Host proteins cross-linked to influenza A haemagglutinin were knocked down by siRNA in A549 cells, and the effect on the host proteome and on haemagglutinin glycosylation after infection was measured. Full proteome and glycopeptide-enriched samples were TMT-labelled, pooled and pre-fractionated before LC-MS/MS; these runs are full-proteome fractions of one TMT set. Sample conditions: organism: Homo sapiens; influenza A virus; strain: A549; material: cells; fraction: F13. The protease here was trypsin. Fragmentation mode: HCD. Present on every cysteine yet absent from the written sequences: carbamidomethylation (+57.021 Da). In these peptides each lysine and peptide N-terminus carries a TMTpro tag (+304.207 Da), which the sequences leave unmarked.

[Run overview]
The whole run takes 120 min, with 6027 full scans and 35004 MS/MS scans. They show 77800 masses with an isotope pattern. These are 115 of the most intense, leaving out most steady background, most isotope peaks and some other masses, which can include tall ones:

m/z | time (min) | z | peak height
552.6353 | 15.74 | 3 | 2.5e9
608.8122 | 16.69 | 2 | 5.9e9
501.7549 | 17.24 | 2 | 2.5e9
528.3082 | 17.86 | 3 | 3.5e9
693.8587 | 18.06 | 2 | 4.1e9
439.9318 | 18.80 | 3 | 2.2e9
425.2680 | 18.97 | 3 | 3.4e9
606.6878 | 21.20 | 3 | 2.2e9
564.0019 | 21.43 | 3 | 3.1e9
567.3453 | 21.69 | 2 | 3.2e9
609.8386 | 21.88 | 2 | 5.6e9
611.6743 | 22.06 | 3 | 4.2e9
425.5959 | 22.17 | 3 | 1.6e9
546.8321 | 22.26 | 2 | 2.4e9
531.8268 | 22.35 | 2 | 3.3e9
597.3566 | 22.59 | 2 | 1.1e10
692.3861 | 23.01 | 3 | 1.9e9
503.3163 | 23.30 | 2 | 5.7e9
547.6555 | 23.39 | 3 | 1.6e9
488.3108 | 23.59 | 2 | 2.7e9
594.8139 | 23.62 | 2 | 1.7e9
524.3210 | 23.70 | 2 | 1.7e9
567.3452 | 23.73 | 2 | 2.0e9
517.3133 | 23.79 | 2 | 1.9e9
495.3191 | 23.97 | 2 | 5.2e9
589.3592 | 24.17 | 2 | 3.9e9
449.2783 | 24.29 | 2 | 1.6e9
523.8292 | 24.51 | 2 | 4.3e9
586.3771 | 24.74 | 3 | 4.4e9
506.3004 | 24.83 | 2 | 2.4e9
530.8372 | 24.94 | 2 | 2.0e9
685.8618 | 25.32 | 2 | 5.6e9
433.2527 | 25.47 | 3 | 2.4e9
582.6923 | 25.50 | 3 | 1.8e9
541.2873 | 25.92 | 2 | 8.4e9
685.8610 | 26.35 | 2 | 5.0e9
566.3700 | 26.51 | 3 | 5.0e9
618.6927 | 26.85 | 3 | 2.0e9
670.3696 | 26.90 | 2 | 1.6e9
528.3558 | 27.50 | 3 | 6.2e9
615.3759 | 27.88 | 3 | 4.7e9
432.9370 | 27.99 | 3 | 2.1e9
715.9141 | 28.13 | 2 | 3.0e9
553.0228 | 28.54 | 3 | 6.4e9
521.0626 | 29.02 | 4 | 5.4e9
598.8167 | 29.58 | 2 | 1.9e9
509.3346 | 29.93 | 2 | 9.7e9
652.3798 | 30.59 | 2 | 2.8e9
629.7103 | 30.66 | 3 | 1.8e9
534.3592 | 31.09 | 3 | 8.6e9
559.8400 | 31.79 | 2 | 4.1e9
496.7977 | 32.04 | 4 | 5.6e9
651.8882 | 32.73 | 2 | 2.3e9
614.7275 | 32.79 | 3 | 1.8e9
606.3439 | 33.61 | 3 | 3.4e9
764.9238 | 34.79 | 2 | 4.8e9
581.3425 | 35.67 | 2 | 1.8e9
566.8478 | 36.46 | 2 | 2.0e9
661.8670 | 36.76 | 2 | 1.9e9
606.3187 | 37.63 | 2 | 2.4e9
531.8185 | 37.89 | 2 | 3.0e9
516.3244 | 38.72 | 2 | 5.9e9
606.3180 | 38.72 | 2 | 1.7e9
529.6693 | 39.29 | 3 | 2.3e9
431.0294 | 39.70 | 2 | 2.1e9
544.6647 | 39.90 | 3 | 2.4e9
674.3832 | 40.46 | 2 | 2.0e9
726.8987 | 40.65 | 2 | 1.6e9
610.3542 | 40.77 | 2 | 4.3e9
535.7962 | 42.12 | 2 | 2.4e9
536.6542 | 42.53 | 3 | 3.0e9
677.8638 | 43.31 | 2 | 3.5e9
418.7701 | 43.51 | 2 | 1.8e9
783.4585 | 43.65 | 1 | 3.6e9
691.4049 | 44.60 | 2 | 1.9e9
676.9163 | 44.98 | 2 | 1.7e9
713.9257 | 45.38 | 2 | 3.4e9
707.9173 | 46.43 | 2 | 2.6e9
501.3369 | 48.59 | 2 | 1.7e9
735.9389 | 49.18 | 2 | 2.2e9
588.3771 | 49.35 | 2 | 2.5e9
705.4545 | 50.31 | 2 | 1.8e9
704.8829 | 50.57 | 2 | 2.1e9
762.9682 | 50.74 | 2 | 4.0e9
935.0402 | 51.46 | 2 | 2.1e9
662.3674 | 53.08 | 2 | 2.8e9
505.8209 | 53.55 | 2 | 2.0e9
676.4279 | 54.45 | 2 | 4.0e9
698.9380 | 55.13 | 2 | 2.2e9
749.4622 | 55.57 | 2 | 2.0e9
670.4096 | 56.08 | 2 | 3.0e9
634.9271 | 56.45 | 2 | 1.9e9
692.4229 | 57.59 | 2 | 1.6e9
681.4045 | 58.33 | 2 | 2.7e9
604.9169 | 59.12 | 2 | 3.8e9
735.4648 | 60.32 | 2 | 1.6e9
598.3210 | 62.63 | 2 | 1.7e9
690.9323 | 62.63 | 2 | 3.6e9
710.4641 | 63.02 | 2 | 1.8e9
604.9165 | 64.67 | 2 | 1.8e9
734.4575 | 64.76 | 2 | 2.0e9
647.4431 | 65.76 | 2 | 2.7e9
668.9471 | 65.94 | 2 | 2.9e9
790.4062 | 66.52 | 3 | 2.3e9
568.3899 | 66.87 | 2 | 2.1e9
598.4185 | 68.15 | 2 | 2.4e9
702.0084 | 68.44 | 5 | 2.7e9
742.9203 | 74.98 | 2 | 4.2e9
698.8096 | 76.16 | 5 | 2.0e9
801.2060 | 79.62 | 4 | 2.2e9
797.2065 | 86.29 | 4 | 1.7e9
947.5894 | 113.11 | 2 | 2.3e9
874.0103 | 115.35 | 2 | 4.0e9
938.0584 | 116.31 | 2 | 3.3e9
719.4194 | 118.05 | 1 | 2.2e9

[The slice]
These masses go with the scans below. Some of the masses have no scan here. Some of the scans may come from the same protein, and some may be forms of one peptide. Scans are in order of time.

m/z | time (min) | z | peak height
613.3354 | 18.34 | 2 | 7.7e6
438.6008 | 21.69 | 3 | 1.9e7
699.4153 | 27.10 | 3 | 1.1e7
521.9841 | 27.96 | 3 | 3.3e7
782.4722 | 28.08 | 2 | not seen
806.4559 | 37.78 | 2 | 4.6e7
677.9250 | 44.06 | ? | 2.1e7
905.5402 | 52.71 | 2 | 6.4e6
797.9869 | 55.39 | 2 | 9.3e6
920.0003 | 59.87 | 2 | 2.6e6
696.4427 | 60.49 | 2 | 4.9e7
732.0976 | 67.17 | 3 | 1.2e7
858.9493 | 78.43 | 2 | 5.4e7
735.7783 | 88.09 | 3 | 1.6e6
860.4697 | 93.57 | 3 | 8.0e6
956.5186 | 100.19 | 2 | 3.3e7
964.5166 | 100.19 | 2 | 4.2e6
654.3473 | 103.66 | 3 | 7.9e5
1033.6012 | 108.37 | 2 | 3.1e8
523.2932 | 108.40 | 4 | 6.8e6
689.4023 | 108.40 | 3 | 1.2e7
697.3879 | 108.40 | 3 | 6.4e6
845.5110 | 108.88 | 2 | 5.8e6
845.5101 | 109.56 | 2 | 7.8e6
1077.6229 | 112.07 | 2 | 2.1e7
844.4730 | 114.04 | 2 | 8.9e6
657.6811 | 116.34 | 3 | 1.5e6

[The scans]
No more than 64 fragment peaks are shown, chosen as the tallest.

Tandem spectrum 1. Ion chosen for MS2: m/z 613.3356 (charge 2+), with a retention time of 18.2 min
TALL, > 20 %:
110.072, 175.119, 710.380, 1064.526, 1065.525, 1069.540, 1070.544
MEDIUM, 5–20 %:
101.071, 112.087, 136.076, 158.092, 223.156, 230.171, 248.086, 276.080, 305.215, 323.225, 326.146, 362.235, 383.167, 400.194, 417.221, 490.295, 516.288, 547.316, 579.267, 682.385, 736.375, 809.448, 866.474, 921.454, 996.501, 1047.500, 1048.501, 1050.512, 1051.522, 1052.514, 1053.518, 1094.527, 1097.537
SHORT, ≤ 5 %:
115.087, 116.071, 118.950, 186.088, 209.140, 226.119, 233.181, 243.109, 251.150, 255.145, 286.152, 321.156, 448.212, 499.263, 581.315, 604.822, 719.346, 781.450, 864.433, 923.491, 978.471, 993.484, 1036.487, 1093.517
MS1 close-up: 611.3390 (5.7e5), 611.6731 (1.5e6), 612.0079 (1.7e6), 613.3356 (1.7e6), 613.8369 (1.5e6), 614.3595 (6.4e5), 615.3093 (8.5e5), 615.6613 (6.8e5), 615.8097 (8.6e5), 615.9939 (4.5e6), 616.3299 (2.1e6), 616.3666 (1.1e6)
Proposed peptides:
* GQGYVGGQR - 99%
What each peak is: y1 = 175.119 | b4 = 710.380 | b3 = 547.316 | imm(Y) = 136.076 | b5 = 809.448 | y1-NH3 = 158.092 | a4 = 682.385 | imm(R-NH3) = 112.087 | y4-NH3 = 400.194 | y7 = 736.375 | y4 = 417.221 | whole tag = 305.215 | y5 = 516.288 | b6 = 866.474 | b2 = 490.295 | imm(Q) = 101.071 | b1 = 362.235 | y5-NH3 = 499.263 | y8 = 864.433 | b7 = 923.491 | y2-NH3 = 286.152 | a5 = 781.450 | p-NH3^2+ = 604.822 | y7-NH3 = 719.346 | internal-GGQ = 243.109

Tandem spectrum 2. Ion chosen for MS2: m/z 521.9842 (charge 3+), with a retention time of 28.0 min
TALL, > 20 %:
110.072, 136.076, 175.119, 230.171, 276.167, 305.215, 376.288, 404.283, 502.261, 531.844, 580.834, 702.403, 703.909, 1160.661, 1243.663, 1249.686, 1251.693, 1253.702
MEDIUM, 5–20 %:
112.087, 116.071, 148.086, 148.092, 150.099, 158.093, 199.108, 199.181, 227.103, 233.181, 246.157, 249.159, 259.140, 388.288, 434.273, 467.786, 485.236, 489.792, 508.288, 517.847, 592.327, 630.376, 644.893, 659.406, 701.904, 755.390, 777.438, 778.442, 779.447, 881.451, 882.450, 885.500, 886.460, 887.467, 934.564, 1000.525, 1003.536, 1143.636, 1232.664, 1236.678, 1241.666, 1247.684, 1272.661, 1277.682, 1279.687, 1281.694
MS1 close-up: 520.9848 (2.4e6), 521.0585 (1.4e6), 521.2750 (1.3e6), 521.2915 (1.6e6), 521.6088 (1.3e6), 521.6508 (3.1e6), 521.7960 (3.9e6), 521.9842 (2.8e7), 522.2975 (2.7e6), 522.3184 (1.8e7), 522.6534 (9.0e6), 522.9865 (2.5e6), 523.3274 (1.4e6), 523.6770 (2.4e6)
Proposed peptides:
* VPEKPETR - 98%
What each peak is: y2 = 276.167 | b1 = 404.283 | y7 = 1160.661 | y7^2+ = 580.834 | y1 = 175.119 | a1 = 376.288 | whole tag = 305.215 | b4^2+ = 531.844 | y4 = 502.261 | internal-PEK = 659.406 | y1-NH3 = 158.093 | b3 = 630.376 | y5^2+ = 467.786 | b6^2+ = 644.893 | y4-NH3 = 485.236 | internal-PEKPE = 885.500 | internal-PE = 227.103 | y2-NH3 = 259.140 | imm(R-NH3) = 112.087 | y5 = 934.564 | internal-PE-CO = 199.108 | y7-NH3 = 1143.636

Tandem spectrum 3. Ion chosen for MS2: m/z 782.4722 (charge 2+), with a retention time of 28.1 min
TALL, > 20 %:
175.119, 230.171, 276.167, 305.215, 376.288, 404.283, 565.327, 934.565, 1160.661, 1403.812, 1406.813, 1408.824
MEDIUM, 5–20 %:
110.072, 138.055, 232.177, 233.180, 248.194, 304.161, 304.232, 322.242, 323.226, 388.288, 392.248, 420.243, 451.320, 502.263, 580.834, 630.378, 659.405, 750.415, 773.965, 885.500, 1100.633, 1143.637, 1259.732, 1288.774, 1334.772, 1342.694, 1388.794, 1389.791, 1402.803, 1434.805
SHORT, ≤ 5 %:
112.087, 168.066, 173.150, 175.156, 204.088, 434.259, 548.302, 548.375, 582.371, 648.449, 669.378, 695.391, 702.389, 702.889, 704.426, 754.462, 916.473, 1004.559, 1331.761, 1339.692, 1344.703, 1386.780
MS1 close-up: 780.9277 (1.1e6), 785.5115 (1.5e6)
The same neutral mass as scan 2, at another charge and at about the same time. Recurring here: scan 2's b1, b3, y1, y2, y4, y5, y7 and y7^2+.
Proposed peptides:
* VPEKPETR - 95%
What each peak is: y7 = 1160.661 | b1 = 404.283 | a1 = 376.288 | whole tag = 305.215 | y2 = 276.167 | y1 = 175.119 | y5 = 934.565 | y7-NH3 = 1143.637 | internal-PEK = 659.405 | y7^2+ = 580.834 | y4 = 502.263 | internal-PEKPE = 885.500 | p-NH3^2+ = 773.965 | b3 = 630.378 | b6 = 1288.774 | imm(R-NH3) = 112.087

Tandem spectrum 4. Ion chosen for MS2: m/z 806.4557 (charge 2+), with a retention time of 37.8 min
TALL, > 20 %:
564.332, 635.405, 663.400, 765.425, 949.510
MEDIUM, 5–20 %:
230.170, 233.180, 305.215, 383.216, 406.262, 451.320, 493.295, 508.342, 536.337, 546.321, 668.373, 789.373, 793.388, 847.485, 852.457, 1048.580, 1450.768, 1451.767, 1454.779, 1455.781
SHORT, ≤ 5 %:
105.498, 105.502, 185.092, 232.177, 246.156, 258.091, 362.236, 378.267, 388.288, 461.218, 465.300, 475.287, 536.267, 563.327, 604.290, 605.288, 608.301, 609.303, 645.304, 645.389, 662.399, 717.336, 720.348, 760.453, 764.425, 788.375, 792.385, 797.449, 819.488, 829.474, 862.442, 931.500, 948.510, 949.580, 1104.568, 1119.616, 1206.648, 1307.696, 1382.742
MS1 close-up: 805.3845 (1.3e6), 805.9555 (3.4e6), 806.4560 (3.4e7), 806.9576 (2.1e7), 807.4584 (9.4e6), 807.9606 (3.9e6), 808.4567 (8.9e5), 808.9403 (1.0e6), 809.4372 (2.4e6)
Proposed peptides:
* TSAVPSPCGK - 99%
What each peak is: y6 = 949.510 | b4 = 663.400 | b3 = 564.332 | y4 = 765.425 | a4 = 635.405 | b1 = 406.262 | b2 = 493.295 | y2 = 508.342 | a3 = 536.337 | y5 = 852.457 | b6 = 847.485 | whole tag = 305.215 | y7 = 1048.580 | b3-H2O = 546.321 | y1 = 451.320 | y3 = 668.373 | y9 = 1206.648 | y6-H2O = 931.500 | a1 = 378.267 | b2-H2O = 475.287 | y8 = 1119.616 | a6 = 819.488 | p-H2O^2+ = 797.449 | b6-H2O = 829.474 | b4-H2O = 645.389 | internal-PC = 258.091 | a2 = 465.300 | b5 = 760.453 | b8 = 1104.568 | internal-PS = 185.092

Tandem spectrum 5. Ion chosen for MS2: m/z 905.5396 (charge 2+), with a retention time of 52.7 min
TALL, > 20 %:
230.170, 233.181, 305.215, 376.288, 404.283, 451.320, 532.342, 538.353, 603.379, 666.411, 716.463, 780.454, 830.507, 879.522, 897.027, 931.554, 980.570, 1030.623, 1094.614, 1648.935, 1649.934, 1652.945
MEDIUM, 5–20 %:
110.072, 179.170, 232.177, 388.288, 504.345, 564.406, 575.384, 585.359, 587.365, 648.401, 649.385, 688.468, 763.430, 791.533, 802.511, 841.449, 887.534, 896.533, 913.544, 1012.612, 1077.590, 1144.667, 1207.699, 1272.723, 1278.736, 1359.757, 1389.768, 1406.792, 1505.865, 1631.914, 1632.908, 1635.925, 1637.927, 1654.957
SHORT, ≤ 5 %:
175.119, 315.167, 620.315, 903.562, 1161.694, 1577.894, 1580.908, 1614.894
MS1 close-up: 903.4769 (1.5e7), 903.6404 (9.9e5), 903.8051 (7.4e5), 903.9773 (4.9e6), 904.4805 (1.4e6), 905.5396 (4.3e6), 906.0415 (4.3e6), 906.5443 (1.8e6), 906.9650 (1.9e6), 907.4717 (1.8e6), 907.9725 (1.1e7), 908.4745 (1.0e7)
Proposed peptides:
* VQALNTVNQSK - 99%
What each peak is: b1 = 404.283 | y4 = 780.454 | y1 = 451.320 | b2 = 532.342 | b3 = 603.379 | y2 = 538.353 | b4 = 716.463 | whole tag = 305.215 | a1 = 376.288 | b5 = 830.507 | b6 = 931.554 | y7 = 1094.614 | y3 = 666.411 | b7 = 1030.623 | p-NH3^2+ = 897.027 | y5 = 879.522 | y6 = 980.570 | y9 = 1278.736 | b8 = 1144.667 | y8 = 1207.699 | y10 = 1406.792 | a3 = 575.384 | b7-H2O = 1012.612 | b9 = 1272.723 | b6-H2O = 913.544 | y10-NH3 = 1389.768 | a4 = 688.468 | y3-NH3 = 649.385 | y4-NH3 = 763.430 | y7-NH3 = 1077.590 | p-H2O^2+ = 896.533 | a2 = 504.345 | b10 = 1359.757 | y3-H2O = 648.401 | a5 = 802.511 | a6 = 903.562 | internal-NTV = 315.167

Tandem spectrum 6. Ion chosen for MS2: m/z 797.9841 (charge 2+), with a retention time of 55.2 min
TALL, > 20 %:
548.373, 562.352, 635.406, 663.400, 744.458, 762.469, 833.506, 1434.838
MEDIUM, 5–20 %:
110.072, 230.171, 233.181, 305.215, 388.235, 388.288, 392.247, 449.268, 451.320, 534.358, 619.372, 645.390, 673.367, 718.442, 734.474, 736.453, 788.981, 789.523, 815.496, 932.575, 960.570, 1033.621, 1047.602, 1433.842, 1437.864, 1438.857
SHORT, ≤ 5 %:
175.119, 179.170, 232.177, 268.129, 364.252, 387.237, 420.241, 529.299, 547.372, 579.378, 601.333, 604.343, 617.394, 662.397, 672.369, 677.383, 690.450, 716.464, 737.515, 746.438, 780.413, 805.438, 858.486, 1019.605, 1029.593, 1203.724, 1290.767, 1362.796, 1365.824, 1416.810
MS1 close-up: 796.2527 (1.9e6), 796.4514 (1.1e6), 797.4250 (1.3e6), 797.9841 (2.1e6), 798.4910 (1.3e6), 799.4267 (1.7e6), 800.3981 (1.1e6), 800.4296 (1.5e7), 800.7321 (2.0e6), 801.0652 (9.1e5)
Proposed peptides:
* SGLTVPTSPK - 99%
What each peak is: y5 = 833.506 | y2 = 548.373 | b4 = 663.400 | b5 = 762.469 | b5-H2O = 744.458 | b3 = 562.352 | y3 = 635.406 | b4-H2O = 645.390 | y1 = 451.320 | whole tag = 305.215 | a5 = 734.474 | b1 = 392.247 | b2 = 449.268 | a3 = 534.358 | y6 = 932.575 | y4-H2O = 718.442 | b8 = 1047.602 | b7 = 960.570 | y4 = 736.453 | y5-H2O = 815.496 | y7 = 1033.621 | p-H2O^2+ = 788.981 | y3-H2O = 617.394 | b8-H2O = 1029.593 | a1 = 364.252 | y9 = 1203.724 | a8 = 1019.605

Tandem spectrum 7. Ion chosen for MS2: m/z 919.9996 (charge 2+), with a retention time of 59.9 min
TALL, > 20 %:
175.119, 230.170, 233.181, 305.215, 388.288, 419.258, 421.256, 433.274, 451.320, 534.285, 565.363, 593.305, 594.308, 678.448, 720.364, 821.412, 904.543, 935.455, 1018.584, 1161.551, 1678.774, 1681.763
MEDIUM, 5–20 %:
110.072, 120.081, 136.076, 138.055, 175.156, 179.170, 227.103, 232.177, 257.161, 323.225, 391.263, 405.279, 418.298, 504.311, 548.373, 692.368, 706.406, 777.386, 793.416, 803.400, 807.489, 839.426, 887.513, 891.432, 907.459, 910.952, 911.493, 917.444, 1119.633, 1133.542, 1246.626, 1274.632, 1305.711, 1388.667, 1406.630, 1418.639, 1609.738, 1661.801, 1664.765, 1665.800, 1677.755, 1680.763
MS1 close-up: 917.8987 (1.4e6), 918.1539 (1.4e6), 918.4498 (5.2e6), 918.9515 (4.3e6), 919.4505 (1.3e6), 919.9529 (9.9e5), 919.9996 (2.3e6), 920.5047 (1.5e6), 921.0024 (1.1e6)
Proposed peptides:
* NDWTNPEINK - 99%
What each peak is: y5 = 904.543 | b2 = 534.285 | b5 = 935.455 | y2 = 565.363 | y1 = 451.320 | whole tag = 305.215 | b3 = 720.364 | b4 = 821.412 | b7 = 1161.551 | y3 = 678.448 | y6 = 1018.584 | b1 = 419.258 | a3 = 692.368 | y7 = 1119.633 | b8 = 1274.632 | a5 = 907.459 | b5-H2O = 917.444 | p-NH3^2+ = 911.493 | internal-PE = 227.103 | y8 = 1305.711 | a4 = 793.416 | y4 = 807.489 | b9 = 1388.667 | a1 = 391.263 | b4-H2O = 803.400 | y5-NH3 = 887.513

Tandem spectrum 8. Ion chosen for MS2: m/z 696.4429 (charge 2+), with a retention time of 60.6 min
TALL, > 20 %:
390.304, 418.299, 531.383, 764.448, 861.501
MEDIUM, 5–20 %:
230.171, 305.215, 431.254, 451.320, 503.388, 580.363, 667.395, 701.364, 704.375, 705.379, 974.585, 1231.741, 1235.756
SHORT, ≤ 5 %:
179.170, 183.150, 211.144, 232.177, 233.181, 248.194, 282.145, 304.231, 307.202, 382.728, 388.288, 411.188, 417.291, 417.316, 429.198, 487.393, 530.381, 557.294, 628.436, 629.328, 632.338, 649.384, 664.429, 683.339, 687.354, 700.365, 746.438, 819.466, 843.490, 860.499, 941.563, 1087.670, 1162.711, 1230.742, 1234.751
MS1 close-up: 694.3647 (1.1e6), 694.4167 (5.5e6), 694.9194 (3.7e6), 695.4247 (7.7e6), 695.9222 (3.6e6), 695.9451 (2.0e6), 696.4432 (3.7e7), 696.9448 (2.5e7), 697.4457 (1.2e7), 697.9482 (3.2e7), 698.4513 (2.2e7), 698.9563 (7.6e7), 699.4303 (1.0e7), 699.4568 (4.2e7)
Proposed peptides:
* LLPPSEK - 99%
What each peak is: y5 = 861.501 | b1 = 418.299 | b2 = 531.383 | y4 = 764.448 | a1 = 390.304 | whole tag = 305.215 | y1 = 451.320 | y6 = 974.585 | y3 = 667.395 | y5^2+ = 431.254 | a2 = 503.388 | y2 = 580.363 | internal-PPSE = 411.188 | y5-H2O = 843.490 | y4^2+ = 382.728 | b3 = 628.436 | internal-LP-CO = 183.150 | y3-H2O = 649.384 | b6 = 941.563 | internal-LP = 211.144 | y4-H2O = 746.438 | internal-PPS = 282.145

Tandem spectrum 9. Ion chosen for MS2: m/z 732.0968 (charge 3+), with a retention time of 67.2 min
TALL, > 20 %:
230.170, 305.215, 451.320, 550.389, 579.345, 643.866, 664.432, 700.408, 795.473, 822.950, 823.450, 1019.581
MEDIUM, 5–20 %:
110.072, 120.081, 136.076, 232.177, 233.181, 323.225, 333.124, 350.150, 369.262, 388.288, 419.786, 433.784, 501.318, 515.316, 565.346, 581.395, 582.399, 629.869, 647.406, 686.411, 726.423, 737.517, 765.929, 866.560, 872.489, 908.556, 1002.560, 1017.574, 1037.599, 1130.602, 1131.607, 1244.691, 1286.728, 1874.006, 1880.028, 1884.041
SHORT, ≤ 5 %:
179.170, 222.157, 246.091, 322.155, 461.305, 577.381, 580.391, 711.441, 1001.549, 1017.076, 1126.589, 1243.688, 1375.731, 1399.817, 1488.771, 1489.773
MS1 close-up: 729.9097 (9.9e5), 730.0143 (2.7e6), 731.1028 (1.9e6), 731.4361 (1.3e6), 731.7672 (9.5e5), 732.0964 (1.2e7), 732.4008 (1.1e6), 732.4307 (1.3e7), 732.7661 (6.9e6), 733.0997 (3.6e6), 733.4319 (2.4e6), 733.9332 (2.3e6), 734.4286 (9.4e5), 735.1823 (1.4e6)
Proposed peptides:
* KEYQELMNVK - 99%
What each peak is: y1 = 451.320 | b5^2+ = 643.866 | b6^2+ = 700.408 | y3 = 664.432 | y2 = 550.389 | y4 = 795.473 | whole tag = 305.215 | b4^2+ = 579.345 | y6-H2O = 1019.581 | b8^2+ isotope = 823.450 | b8^2+ = 822.950 | b2^2+ = 433.784 | b7^2+ = 765.929 | b3^2+ = 515.316 | y5 = 908.556 | b1 = 737.517 | b5 = 1286.728 | b1^2+ = 369.262 | y6 = 1037.599 | b9^2+ = 872.489 | p-NH3^3+ = 726.423 | b2 = 866.560 | imm(Y) = 136.076 | y3-NH3 = 647.406 | internal-MN = 246.091 | b6 = 1399.817

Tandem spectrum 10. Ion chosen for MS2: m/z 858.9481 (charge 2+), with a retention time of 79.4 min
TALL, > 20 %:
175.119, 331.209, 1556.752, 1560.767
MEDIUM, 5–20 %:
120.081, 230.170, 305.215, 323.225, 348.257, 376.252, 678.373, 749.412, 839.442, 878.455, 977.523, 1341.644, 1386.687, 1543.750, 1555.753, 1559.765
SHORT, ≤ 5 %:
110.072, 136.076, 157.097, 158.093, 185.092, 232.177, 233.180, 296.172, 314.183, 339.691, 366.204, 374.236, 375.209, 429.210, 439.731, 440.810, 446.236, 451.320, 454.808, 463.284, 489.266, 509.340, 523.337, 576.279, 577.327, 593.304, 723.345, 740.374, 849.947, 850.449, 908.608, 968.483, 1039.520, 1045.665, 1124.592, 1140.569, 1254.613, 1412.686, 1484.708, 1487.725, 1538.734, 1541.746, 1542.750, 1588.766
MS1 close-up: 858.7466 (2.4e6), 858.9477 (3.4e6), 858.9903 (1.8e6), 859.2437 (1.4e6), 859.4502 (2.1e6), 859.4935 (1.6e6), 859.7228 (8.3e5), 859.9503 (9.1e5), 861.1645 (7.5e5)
Proposed peptides:
* ASNTAEVFFDGVR - 99%
What each peak is: y3 = 331.209 | y1 = 175.119 | b6 = 878.455 | b1 = 376.252 | y7 = 839.442 | y12 = 1341.644 | b7 = 977.523 | whole tag = 305.215 | imm(F) = 120.081 | a1 = 348.257 | b10 = 1386.687 | b5 = 749.412 | b4 = 678.373 | b3 = 577.327 | y9 = 1039.520 | y1-NH3 = 158.093 | b8 = 1124.592 | y6 = 740.374 | y3-NH3 = 314.183 | y4-NH3 = 429.210 | p-H2O^2+ isotope = 850.449 | y10 = 1140.569 | b2 = 463.284 | y5 = 593.304 | y11 = 1254.613 | y8 = 968.483 | p-H2O^2+ = 849.947 | internal-GV = 157.097 | y4 = 446.236 | y5-NH3 = 576.279 | y6-NH3 = 723.345

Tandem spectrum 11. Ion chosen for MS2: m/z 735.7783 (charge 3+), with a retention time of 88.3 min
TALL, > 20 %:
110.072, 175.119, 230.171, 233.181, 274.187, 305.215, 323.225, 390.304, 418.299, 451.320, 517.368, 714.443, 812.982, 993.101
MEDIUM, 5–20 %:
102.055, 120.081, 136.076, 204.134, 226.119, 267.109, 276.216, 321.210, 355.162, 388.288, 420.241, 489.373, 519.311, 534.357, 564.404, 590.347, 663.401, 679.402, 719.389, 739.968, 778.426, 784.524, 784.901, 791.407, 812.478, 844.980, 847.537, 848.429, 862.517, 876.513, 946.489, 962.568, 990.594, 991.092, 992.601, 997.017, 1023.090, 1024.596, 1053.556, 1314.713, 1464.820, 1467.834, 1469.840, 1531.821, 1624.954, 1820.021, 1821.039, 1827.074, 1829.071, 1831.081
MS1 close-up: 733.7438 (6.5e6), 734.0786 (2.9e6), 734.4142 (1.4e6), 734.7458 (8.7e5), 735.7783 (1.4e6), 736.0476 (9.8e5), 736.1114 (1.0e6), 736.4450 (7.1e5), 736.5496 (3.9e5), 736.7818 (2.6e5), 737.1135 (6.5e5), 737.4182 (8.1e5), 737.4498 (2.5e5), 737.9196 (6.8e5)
Proposed peptides:
* LVPGLFKDEM[Oxidation]K - 95%
What each peak is: b1 = 418.299 | b2 = 517.368 | y9-CH4SO^2+ = 812.982 | p-CH4SO^3+ = 714.443 | y1 = 451.320 | whole tag = 305.215 | a1 = 390.304 | y9-CH4SO = 1624.954 | y9^2+ = 844.980 | b8^2+ = 739.968 | a2 = 489.373 | y3-CH4SO = 663.401 | imm(E) = 102.055 | imm(F) = 120.081 | y2-CH4SO = 534.357 | internal-PGLFKD = 962.568 | y4-CH4SO = 778.426 | b5 = 784.524 | internal-PGLFK = 847.537

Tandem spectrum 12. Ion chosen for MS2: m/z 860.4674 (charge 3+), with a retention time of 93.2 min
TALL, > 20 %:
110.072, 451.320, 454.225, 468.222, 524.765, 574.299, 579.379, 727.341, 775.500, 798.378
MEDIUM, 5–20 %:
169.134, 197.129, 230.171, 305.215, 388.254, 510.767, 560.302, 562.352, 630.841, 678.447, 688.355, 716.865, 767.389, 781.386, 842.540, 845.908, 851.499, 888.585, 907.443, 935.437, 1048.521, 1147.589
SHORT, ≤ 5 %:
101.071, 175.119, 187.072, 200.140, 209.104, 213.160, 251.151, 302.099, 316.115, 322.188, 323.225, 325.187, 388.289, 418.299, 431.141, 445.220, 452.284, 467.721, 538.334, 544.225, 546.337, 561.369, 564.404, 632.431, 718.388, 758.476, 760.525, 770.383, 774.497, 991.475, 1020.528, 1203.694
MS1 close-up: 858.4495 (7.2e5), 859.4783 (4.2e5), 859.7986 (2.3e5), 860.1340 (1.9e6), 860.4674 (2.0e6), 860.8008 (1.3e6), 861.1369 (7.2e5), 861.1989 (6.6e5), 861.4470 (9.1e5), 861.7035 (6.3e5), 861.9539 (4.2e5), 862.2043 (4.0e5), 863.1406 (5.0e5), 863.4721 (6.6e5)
Proposed peptides:
* FCDAHLVLDGEEIPVQK as its M+1 isotope - 99%
What each peak is: b5^2+ = 468.222 | y4 = 775.500 | imm(H) = 110.072 | b6^2+ = 524.765 | b4 = 798.378 | b7^2+ = 574.299 | y1 = 451.320 | y2 = 579.379 | b3 = 727.341 | b5 = 935.437 | b9^2+ = 688.355 | internal-PV-CO = 169.134 | b11^2+ = 781.386 | b12^2+ = 845.908 | y3 = 678.447 | y2-NH3 = 562.352 | whole tag = 305.215 | internal-PV = 197.129 | b6 = 1048.521 | b8^2+ = 630.841 | y4^2+ = 388.254 | b10^2+ = 716.865 | a5 = 907.443 | b7 = 1147.589 | y5 = 888.585 | b1 = 452.284 | y2-H2O = 561.369 | internal-PVQ = 325.187 | internal-AH = 209.104 | internal-AHL = 322.188 | a4 = 770.383 | internal-DGEE = 431.141 | y8 = 1203.694 | internal-GEE = 316.115 | y4-NH3 = 758.476 | internal-DGE = 302.099 | internal-LV = 213.160 | internal-HL = 251.151 | a6 = 1020.528 | imm(Q) = 101.071 | internal-DA = 187.072

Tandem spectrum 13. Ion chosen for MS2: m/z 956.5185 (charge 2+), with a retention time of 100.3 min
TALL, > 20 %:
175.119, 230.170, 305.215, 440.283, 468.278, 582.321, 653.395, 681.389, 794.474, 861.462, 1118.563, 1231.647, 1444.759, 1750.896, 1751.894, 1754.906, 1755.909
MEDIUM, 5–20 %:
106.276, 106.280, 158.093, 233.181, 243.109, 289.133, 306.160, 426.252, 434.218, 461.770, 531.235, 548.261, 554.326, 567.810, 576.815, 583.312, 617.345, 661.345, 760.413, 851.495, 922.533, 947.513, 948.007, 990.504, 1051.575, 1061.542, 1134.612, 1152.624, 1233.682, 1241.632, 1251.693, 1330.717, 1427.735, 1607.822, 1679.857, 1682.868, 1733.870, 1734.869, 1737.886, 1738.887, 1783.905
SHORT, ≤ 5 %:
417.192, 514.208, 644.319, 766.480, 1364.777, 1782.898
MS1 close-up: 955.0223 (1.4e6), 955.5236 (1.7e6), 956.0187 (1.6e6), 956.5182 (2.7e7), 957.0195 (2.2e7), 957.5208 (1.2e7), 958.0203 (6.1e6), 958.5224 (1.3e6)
Proposed peptides:
* YNVLGAETVLNQMR - 99%
What each peak is: y10 = 1118.563 | b2 = 582.321 | b3 = 681.389 | y11 = 1231.647 | b1 = 468.278 | y13 = 1444.759 | b4 = 794.474 | y7 = 861.462 | y1 = 175.119 | a3 = 653.395 | a1 = 440.283 | whole tag = 305.215 | y12 = 1330.717 | p-NH3^2+ = 948.007 | y9 = 1061.542 | b5 = 851.495 | b6 = 922.533 | y4-NH3 = 531.235 | y5 = 661.345 | b7 = 1051.575 | y8 = 990.504 | y4 = 548.261 | b8 = 1152.624 | y6 = 760.413 | a2 = 554.326 | y13-NH3 = 1427.735 | y3 = 434.218 | p-H2O^2+ = 947.513 | b9-H2O = 1233.682 | y1-NH3 = 158.093 | b8-H2O = 1134.612 | internal-NQ = 243.109 | b9 = 1251.693 | y2 = 306.160 | y2-NH3 = 289.133 | a4 = 766.480 | y5-NH3 = 644.319 | y3-NH3 = 417.192 | b10 = 1364.777

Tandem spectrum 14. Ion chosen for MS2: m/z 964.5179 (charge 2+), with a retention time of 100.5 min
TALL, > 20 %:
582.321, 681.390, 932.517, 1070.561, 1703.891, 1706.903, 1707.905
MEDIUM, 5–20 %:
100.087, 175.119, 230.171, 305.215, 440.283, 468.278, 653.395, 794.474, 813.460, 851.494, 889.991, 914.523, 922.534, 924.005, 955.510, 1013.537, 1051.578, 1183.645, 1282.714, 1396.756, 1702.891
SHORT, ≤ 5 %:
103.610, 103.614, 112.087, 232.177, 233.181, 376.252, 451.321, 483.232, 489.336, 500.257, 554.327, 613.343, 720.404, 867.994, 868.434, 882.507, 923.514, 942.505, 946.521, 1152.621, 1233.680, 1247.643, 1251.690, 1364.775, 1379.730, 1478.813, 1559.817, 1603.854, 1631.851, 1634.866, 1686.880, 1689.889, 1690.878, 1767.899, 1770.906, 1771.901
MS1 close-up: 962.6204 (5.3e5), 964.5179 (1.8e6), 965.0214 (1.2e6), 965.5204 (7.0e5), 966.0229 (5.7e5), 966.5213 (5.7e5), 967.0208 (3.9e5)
Relative to scan 13, the neutral mass is about 16.00 Da heavier. Shared peaks include that scan's b4, b5, b6, b7, b8, b9, b10 and y1. Moved by the same mass: scan 13's y11 to 1247.643.
Proposed peptides:
* YNVLGAETVLNQM[Oxidation]R - 99%
What each peak is: p-CH4SO^2+ = 932.517 | y10-CH4SO = 1070.561 | b2 = 582.321 | b3 = 681.390 | b1 = 468.278 | y11-CH4SO = 1183.645 | b4 = 794.474 | y13-CH4SO = 1396.756 | y1 = 175.119 | whole tag = 305.215 | a1 = 440.283 | a3 = 653.395 | y7-CH4SO = 813.460 | b7 = 1051.578 | b6 = 922.534 | y12-CH4SO = 1282.714 | b5 = 851.494 | p-H2O^2+ = 955.510 | y9-CH4SO = 1013.537 | b9 = 1251.690 | b10 = 1364.775 | b8 = 1152.621 | y5-CH4SO = 613.343 | y4-CH4SO = 500.257 | b9-H2O = 1233.680 | a2 = 554.327 | imm(R-NH3) = 112.087 | y8-CH4SO = 942.505 | y11 = 1247.643 | b11 = 1478.813

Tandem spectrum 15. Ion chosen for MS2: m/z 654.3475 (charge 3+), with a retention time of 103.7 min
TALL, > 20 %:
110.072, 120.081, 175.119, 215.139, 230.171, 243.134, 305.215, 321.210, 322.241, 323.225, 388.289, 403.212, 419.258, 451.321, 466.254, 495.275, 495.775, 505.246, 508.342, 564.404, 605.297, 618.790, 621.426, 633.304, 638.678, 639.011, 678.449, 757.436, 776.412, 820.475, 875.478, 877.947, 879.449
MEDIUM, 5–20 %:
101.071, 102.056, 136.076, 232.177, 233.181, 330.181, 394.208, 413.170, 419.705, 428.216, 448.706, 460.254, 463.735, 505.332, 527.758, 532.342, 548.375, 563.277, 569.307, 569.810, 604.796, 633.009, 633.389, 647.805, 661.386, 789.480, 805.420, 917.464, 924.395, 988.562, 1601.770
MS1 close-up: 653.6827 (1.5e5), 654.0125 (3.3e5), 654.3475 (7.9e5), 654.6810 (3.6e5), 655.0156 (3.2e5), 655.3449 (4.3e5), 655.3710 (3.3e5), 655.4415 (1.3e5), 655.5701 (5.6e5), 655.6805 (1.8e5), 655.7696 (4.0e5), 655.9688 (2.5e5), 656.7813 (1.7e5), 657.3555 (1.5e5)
Proposed peptides: no peptide assigned

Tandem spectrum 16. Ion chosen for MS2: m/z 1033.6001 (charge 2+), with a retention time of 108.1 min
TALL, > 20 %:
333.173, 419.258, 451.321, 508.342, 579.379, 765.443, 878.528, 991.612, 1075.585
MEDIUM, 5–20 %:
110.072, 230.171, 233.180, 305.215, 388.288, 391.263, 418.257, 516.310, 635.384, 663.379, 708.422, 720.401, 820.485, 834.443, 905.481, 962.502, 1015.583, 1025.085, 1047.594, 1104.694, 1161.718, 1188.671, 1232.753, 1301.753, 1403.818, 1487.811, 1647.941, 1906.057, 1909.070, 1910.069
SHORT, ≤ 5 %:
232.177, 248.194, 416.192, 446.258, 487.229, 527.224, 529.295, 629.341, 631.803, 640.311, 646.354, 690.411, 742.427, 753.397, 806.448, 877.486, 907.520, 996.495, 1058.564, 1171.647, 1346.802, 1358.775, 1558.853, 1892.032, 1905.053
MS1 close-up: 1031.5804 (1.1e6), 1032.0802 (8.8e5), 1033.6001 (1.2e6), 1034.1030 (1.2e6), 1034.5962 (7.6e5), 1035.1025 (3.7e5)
Proposed peptides:
* NPFGNAGLLLGEAGK - 99%
What each peak is: b1 = 419.258 | y5 = 765.443 | y2 = 508.342 | y3 = 579.379 | y6 = 878.528 | y1 = 451.321 | y7 = 991.612 | b8 = 1075.585 | b5 = 834.443 | y14 = 1647.941 | b3 = 663.379 | b9 = 1188.671 | b6 = 905.481 | whole tag = 305.215 | y9 = 1161.718 | b7 = 962.502 | a1 = 391.263 | b10 = 1301.753 | y12 = 1403.818 | a3 = 635.384 | y10 = 1232.753 | b12 = 1487.811 | y4 = 708.422 | p-NH3^2+ = 1025.085 | b4 = 720.401 | b2 = 516.310 | a8 = 1047.594 | y8 = 1104.694 | internal-PFGN = 416.192 | internal-PFGNA = 487.229 | b8-NH3 = 1058.564 | y11 = 1346.802 | b13 = 1558.853 | a6 = 877.486 | b11 = 1358.775 | a5 = 806.448 | b3-NH3 = 646.354 | y4-H2O = 690.411 | b9-NH3 = 1171.647

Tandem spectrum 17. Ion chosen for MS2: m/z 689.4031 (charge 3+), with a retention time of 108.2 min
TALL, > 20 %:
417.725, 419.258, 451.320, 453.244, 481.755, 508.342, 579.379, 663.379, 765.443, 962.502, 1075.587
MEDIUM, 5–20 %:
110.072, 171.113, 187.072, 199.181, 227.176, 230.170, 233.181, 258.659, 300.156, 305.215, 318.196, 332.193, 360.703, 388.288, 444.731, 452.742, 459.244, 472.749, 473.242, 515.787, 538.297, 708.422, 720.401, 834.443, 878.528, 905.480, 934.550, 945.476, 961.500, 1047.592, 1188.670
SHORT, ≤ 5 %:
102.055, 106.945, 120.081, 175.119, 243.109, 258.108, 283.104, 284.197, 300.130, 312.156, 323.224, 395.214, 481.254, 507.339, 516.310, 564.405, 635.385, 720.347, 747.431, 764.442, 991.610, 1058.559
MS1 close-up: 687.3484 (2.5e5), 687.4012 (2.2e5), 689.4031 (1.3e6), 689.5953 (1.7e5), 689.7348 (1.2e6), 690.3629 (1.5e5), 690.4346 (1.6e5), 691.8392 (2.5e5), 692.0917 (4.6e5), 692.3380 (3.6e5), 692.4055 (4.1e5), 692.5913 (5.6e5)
Same neutral mass as scan 16, at another charge and at about the same time. The peaks in common include scan 16's b9, y1, y2, y3, y4, y5, y6 and y7.
Proposed peptides:
* NPFGNAGLLLGEAGK - 99%
What each peak is: b7 = 962.502 | y2 = 508.342 | y5 = 765.443 | b1 = 419.258 | y3 = 579.379 | b8 = 1075.587 | y1 = 451.320 | b3 = 663.379 | b5 = 834.443 | b4 = 720.401 | y6 = 878.528 | y4 = 708.422 | whole tag = 305.215 | b9 = 1188.670 | b6 = 905.480 | internal-GL = 171.113 | a8 = 1047.592 | internal-LL = 227.176 | b7-NH3 = 945.476 | internal-GE = 187.072 | internal-LGE = 300.156 | internal-LL-CO = 199.181 | internal-GLL = 284.197 | imm(F) = 120.081 | internal-GNA = 243.109 | y7 = 991.610 | internal-GNAG = 300.130 | b8-NH3 = 1058.559 | internal-GEA = 258.108 | y5-H2O = 747.431 | a3 = 635.385 | imm(E) = 102.055 | b2 = 516.310

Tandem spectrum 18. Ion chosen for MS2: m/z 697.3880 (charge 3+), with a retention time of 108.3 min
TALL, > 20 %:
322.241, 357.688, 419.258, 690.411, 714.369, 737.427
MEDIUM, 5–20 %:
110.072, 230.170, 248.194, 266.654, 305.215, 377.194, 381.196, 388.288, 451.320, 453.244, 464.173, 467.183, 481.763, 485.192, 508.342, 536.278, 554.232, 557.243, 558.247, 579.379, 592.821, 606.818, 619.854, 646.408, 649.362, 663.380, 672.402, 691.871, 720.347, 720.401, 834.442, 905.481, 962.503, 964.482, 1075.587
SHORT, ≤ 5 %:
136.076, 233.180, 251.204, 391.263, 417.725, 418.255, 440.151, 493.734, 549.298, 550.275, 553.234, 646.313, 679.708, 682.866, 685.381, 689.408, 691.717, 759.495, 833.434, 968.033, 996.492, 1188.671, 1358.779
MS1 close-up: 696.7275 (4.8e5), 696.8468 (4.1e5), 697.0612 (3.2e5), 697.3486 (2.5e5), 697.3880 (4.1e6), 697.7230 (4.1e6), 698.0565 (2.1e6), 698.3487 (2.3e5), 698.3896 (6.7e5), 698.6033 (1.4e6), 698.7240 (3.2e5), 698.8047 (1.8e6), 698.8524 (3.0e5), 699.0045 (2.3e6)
Relative to scan 17, the neutral mass is about 23.95 Da heavier. The peaks in common include scan 17's b5, b6, b7, b8, b9, y1, y2 and y3.
Proposed peptides:
* NPFGNAGLLLGEAGK, carrying an aluminium ion in place of three protons (+23.958 Da) at an undetermined site - 90%
What each peak is: b1 = 419.258 | y4-H2O^2+ = 357.688 | y4-H2O = 714.369 | b5 = 834.442 | y1 = 451.320 | b7 = 962.503 | whole tag = 305.215 | b3 = 663.380 | b8 = 1075.587 | b4 = 720.401 | y3 = 579.379 | y2 = 508.342 | y10-H2O^2+ = 619.854 | b6 = 905.481 | a1 = 391.263 | b11 = 1358.779 | p-NH3^3+ = 691.717 | b9 = 1188.671

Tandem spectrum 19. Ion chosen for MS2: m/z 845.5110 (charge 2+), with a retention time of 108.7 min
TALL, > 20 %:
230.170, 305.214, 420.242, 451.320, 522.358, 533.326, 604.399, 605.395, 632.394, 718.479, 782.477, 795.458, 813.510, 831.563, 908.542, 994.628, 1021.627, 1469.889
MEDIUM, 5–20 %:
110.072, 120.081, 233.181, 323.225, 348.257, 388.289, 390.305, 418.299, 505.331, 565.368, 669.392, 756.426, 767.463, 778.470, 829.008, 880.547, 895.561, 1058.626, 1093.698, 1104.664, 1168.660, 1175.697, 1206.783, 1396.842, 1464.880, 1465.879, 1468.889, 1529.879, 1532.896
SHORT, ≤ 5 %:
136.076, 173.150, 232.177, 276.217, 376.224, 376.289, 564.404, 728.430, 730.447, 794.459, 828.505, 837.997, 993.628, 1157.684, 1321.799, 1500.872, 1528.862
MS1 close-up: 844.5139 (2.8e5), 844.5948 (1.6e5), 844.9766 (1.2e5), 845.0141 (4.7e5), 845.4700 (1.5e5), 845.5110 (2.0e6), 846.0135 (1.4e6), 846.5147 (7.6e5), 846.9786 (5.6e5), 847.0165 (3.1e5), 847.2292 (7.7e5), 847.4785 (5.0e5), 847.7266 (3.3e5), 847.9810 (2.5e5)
Proposed peptides:
* DLVYILM[Oxidation]AK - 99%
What each peak is: b4 = 795.458 | b3 = 632.394 | p-CH4SO^2+ = 813.510 | b1 = 420.242 | b5 = 908.542 | b2 = 533.326 | y1 = 451.320 | y4-CH4SO = 718.479 | y3-CH4SO = 605.395 | b6 = 1021.627 | y2 = 522.358 | y6-CH4SO = 994.628 | whole tag = 305.214 | y5-CH4SO = 831.563 | a3 = 604.399 | y4 = 782.477 | a4 = 767.463 | b7-CH4SO = 1104.664 | a5 = 880.547 | y3 = 669.392 | y6 = 1058.626 | a2 = 505.331 | y8-CH4SO = 1206.783 | y7-CH4SO = 1093.698 | y5 = 895.561 | b7 = 1168.660 | b8-CH4SO = 1175.697 | internal-LVY = 376.224 | a6 = 993.628 | y7 = 1157.684 | imm(Y) = 136.076

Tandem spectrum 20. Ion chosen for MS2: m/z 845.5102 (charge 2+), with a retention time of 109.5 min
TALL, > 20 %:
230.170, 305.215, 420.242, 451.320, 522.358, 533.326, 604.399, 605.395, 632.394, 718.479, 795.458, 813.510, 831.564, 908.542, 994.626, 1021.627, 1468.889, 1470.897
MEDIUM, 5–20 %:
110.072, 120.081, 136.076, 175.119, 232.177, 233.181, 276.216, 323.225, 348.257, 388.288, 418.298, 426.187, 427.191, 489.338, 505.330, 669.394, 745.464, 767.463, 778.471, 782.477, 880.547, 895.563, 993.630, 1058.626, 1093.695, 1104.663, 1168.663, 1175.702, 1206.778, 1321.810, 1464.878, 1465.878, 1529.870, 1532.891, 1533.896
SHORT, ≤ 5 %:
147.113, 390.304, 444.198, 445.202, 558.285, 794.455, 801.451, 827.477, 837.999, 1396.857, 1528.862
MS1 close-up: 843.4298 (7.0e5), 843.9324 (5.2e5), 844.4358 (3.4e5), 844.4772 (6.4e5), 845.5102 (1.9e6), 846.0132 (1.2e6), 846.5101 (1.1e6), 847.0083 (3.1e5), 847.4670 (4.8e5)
Same precursor as scan 19. Recurring here: scan 19's b6, b7, y1, y2, y3, y4, y5 and y6.
Proposed peptides:
* DLVYILM[Oxidation]AK - 99%
What each peak is: b3 = 632.394 | b4 = 795.458 | p-CH4SO^2+ = 813.510 | b1 = 420.242 | b5 = 908.542 | b2 = 533.326 | y3-CH4SO = 605.395 | y1 = 451.320 | y4-CH4SO = 718.479 | b6 = 1021.627 | y2 = 522.358 | y6-CH4SO = 994.626 | whole tag = 305.215 | y5-CH4SO = 831.564 | a3 = 604.399 | a5 = 880.547 | a4 = 767.463 | b7-CH4SO = 1104.663 | y3 = 669.394 | y4 = 782.477 | y6 = 1058.626 | a2 = 505.330 | y8-CH4SO = 1206.778 | y7-CH4SO = 1093.695 | y5 = 895.563 | b8-CH4SO = 1175.702 | b7 = 1168.663 | a6 = 993.630 | imm(Y) = 136.076

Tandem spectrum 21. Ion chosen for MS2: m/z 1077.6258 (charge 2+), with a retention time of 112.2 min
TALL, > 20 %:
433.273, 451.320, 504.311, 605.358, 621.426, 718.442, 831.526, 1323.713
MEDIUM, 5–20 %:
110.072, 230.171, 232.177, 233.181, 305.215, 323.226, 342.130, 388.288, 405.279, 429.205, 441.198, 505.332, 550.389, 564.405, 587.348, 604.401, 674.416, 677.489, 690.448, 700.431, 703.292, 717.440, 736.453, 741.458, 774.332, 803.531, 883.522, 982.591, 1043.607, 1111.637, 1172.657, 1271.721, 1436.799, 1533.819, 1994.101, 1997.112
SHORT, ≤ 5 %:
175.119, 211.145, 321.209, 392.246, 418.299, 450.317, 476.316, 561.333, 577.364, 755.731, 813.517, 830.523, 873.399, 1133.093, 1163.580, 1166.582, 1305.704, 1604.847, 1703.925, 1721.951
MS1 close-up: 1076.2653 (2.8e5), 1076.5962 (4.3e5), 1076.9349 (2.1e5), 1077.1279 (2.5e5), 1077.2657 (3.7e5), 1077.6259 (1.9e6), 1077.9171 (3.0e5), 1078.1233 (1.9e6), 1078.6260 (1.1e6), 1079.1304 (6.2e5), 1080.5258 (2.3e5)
Proposed peptides:
* QATLIPDEVFDAVK - 99%
What each peak is: b5 = 831.526 | b4 = 718.442 | y1 = 451.320 | y9 = 1323.713 | b3 = 605.358 | y3 = 621.426 | b1 = 433.273 | b2 = 504.311 | y2 = 550.389 | b4-H2O = 700.431 | y5 = 883.522 | whole tag = 305.215 | a5 = 803.531 | a4 = 690.448 | y4 = 736.453 | y3-NH3 = 604.401 | internal-PDE = 342.130 | a1 = 405.279 | internal-PDEV = 441.198 | y7 = 1111.637 | y10 = 1436.799 | y6 = 982.591 | internal-PDEVFD = 703.292 | b3-H2O = 587.348 | b7 = 1043.607 | b9 = 1271.721 | b8 = 1172.657 | b11 = 1533.819 | a2 = 476.316 | a3 = 577.364 | y9-H2O = 1305.704 | internal-IP = 211.145 | b13 = 1703.925 | b5-H2O = 813.517 | y13 = 1721.951 | b12 = 1604.847

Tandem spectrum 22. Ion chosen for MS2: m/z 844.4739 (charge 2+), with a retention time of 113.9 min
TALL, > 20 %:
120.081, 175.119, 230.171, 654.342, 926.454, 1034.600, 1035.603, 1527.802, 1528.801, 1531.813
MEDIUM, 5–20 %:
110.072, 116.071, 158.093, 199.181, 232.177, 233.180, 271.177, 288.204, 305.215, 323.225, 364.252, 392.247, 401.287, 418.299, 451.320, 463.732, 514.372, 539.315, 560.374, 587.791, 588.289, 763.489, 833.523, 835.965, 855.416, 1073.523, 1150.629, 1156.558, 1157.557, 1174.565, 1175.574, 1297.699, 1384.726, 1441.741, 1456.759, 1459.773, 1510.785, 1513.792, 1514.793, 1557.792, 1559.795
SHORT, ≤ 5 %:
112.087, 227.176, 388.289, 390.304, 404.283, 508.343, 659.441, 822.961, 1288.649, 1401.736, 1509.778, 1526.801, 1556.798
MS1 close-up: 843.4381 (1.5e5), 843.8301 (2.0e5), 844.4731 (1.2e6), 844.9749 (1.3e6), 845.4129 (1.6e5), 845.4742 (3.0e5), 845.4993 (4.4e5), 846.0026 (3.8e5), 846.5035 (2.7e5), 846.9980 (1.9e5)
Proposed peptides:
* SFDSNAFTLLLR - 99%
What each peak is: y1 = 175.119 | y9 = 1034.600 | imm(F) = 120.081 | b3 = 654.342 | b6 = 926.454 | b1 = 392.247 | p-NH3^2+ = 835.965 | whole tag = 305.215 | y2-NH3 = 271.177 | b5 = 855.416 | y2 = 288.204 | b8-H2O isotope = 1157.557 | y3 = 401.287 | y1-NH3 = 158.093 | b2 = 539.315 | a1 = 364.252 | y7 = 833.523 | b8-H2O = 1156.558 | b7 = 1073.523 | b8 = 1174.565 | y4 = 514.372 | imm(R-NH3) = 112.087

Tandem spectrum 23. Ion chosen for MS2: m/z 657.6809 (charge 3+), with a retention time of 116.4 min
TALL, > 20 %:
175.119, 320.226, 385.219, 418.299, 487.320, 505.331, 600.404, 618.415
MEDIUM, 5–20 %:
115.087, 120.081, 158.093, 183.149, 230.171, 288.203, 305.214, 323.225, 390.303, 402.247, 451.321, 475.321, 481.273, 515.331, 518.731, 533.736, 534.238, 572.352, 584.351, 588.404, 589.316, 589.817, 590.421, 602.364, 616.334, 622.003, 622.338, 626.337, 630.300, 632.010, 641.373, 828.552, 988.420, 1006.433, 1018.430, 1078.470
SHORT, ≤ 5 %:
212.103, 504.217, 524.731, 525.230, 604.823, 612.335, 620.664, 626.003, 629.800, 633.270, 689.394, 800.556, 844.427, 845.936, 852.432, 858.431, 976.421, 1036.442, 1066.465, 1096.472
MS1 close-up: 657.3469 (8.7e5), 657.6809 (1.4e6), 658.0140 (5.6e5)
Proposed peptides: no peptide assigned

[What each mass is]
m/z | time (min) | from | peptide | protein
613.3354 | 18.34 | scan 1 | GQGYVGGQR | HNRNPUL2
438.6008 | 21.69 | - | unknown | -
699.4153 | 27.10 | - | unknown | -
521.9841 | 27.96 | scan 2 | VPEKPETR | SART3
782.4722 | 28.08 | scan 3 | VPEKPETR | SART3
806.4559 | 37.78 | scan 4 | TSAVPSPCGK | ACADVL
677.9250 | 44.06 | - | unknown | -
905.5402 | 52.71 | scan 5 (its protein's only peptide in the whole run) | VQALNTVNQSK | SH3PXD2A (rests on one peptide)
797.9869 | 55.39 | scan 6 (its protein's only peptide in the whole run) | SGLTVPTSPK | PDCD4 (rests on one peptide)
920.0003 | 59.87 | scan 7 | NDWTNPEINK | EMC8
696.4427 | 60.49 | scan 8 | LLPPSEK | HNRNPUL2
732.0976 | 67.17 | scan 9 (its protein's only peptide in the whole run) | KEYQELMNVK | KRT6A (or a close relative), a contaminant (rests on one peptide)
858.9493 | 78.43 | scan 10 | ASNTAEVFFDGVR | ACADVL
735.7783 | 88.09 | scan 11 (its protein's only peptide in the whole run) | LVPGLFKDEM[Oxidation]K | PCGF2 (rests on one peptide)
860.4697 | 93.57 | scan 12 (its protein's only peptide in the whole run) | FCDAHLVLDGEEIPVQK as its M+1 isotope | GAN (rests on one peptide)
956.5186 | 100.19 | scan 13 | YNVLGAETVLNQMR | HNRNPUL2
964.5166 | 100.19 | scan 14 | YNVLGAETVLNQM[Oxidation]R | HNRNPUL2
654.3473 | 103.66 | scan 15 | unknown | -
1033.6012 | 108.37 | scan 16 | NPFGNAGLLLGEAGK | ACADVL
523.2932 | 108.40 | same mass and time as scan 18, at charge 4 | NPFGNAGLLLGEAGK + an aluminium ion in place of three protons (+23.958 Da) (site open) | ACADVL
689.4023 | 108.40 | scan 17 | NPFGNAGLLLGEAGK | ACADVL
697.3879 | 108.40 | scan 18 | NPFGNAGLLLGEAGK + an aluminium ion in place of three protons (+23.958 Da) (site open) | ACADVL
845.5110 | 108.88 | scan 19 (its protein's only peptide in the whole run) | DLVYILM[Oxidation]AK | INTS8 (rests on one peptide)
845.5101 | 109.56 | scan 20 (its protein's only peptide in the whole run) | DLVYILM[Oxidation]AK | INTS8 (rests on one peptide)
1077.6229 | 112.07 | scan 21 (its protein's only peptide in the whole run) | QATLIPDEVFDAVK | LRRC40 (rests on one peptide)
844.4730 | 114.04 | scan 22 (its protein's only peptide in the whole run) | SFDSNAFTLLLR | COMMD3 (rests on one peptide)
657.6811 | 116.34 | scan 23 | unknown | -

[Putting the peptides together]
- Scans 1, 8, 13 and 14: 3 peptides of Heterogeneous nuclear ribonucleoprotein U-like protein 2 (HNRNPUL2, Q1KMD3). These scans cover residues 481-494, 632-638 and 657-665 of its 747 residues.
- Scans 4, 10, 16, 17 and 18: 3 peptides of Very long-chain specific acyl-CoA dehydrogenase, mitochondrial (ACADVL, P49748). These scans cover residues 230-239, 304-316 and 493-507 of its 655 residues.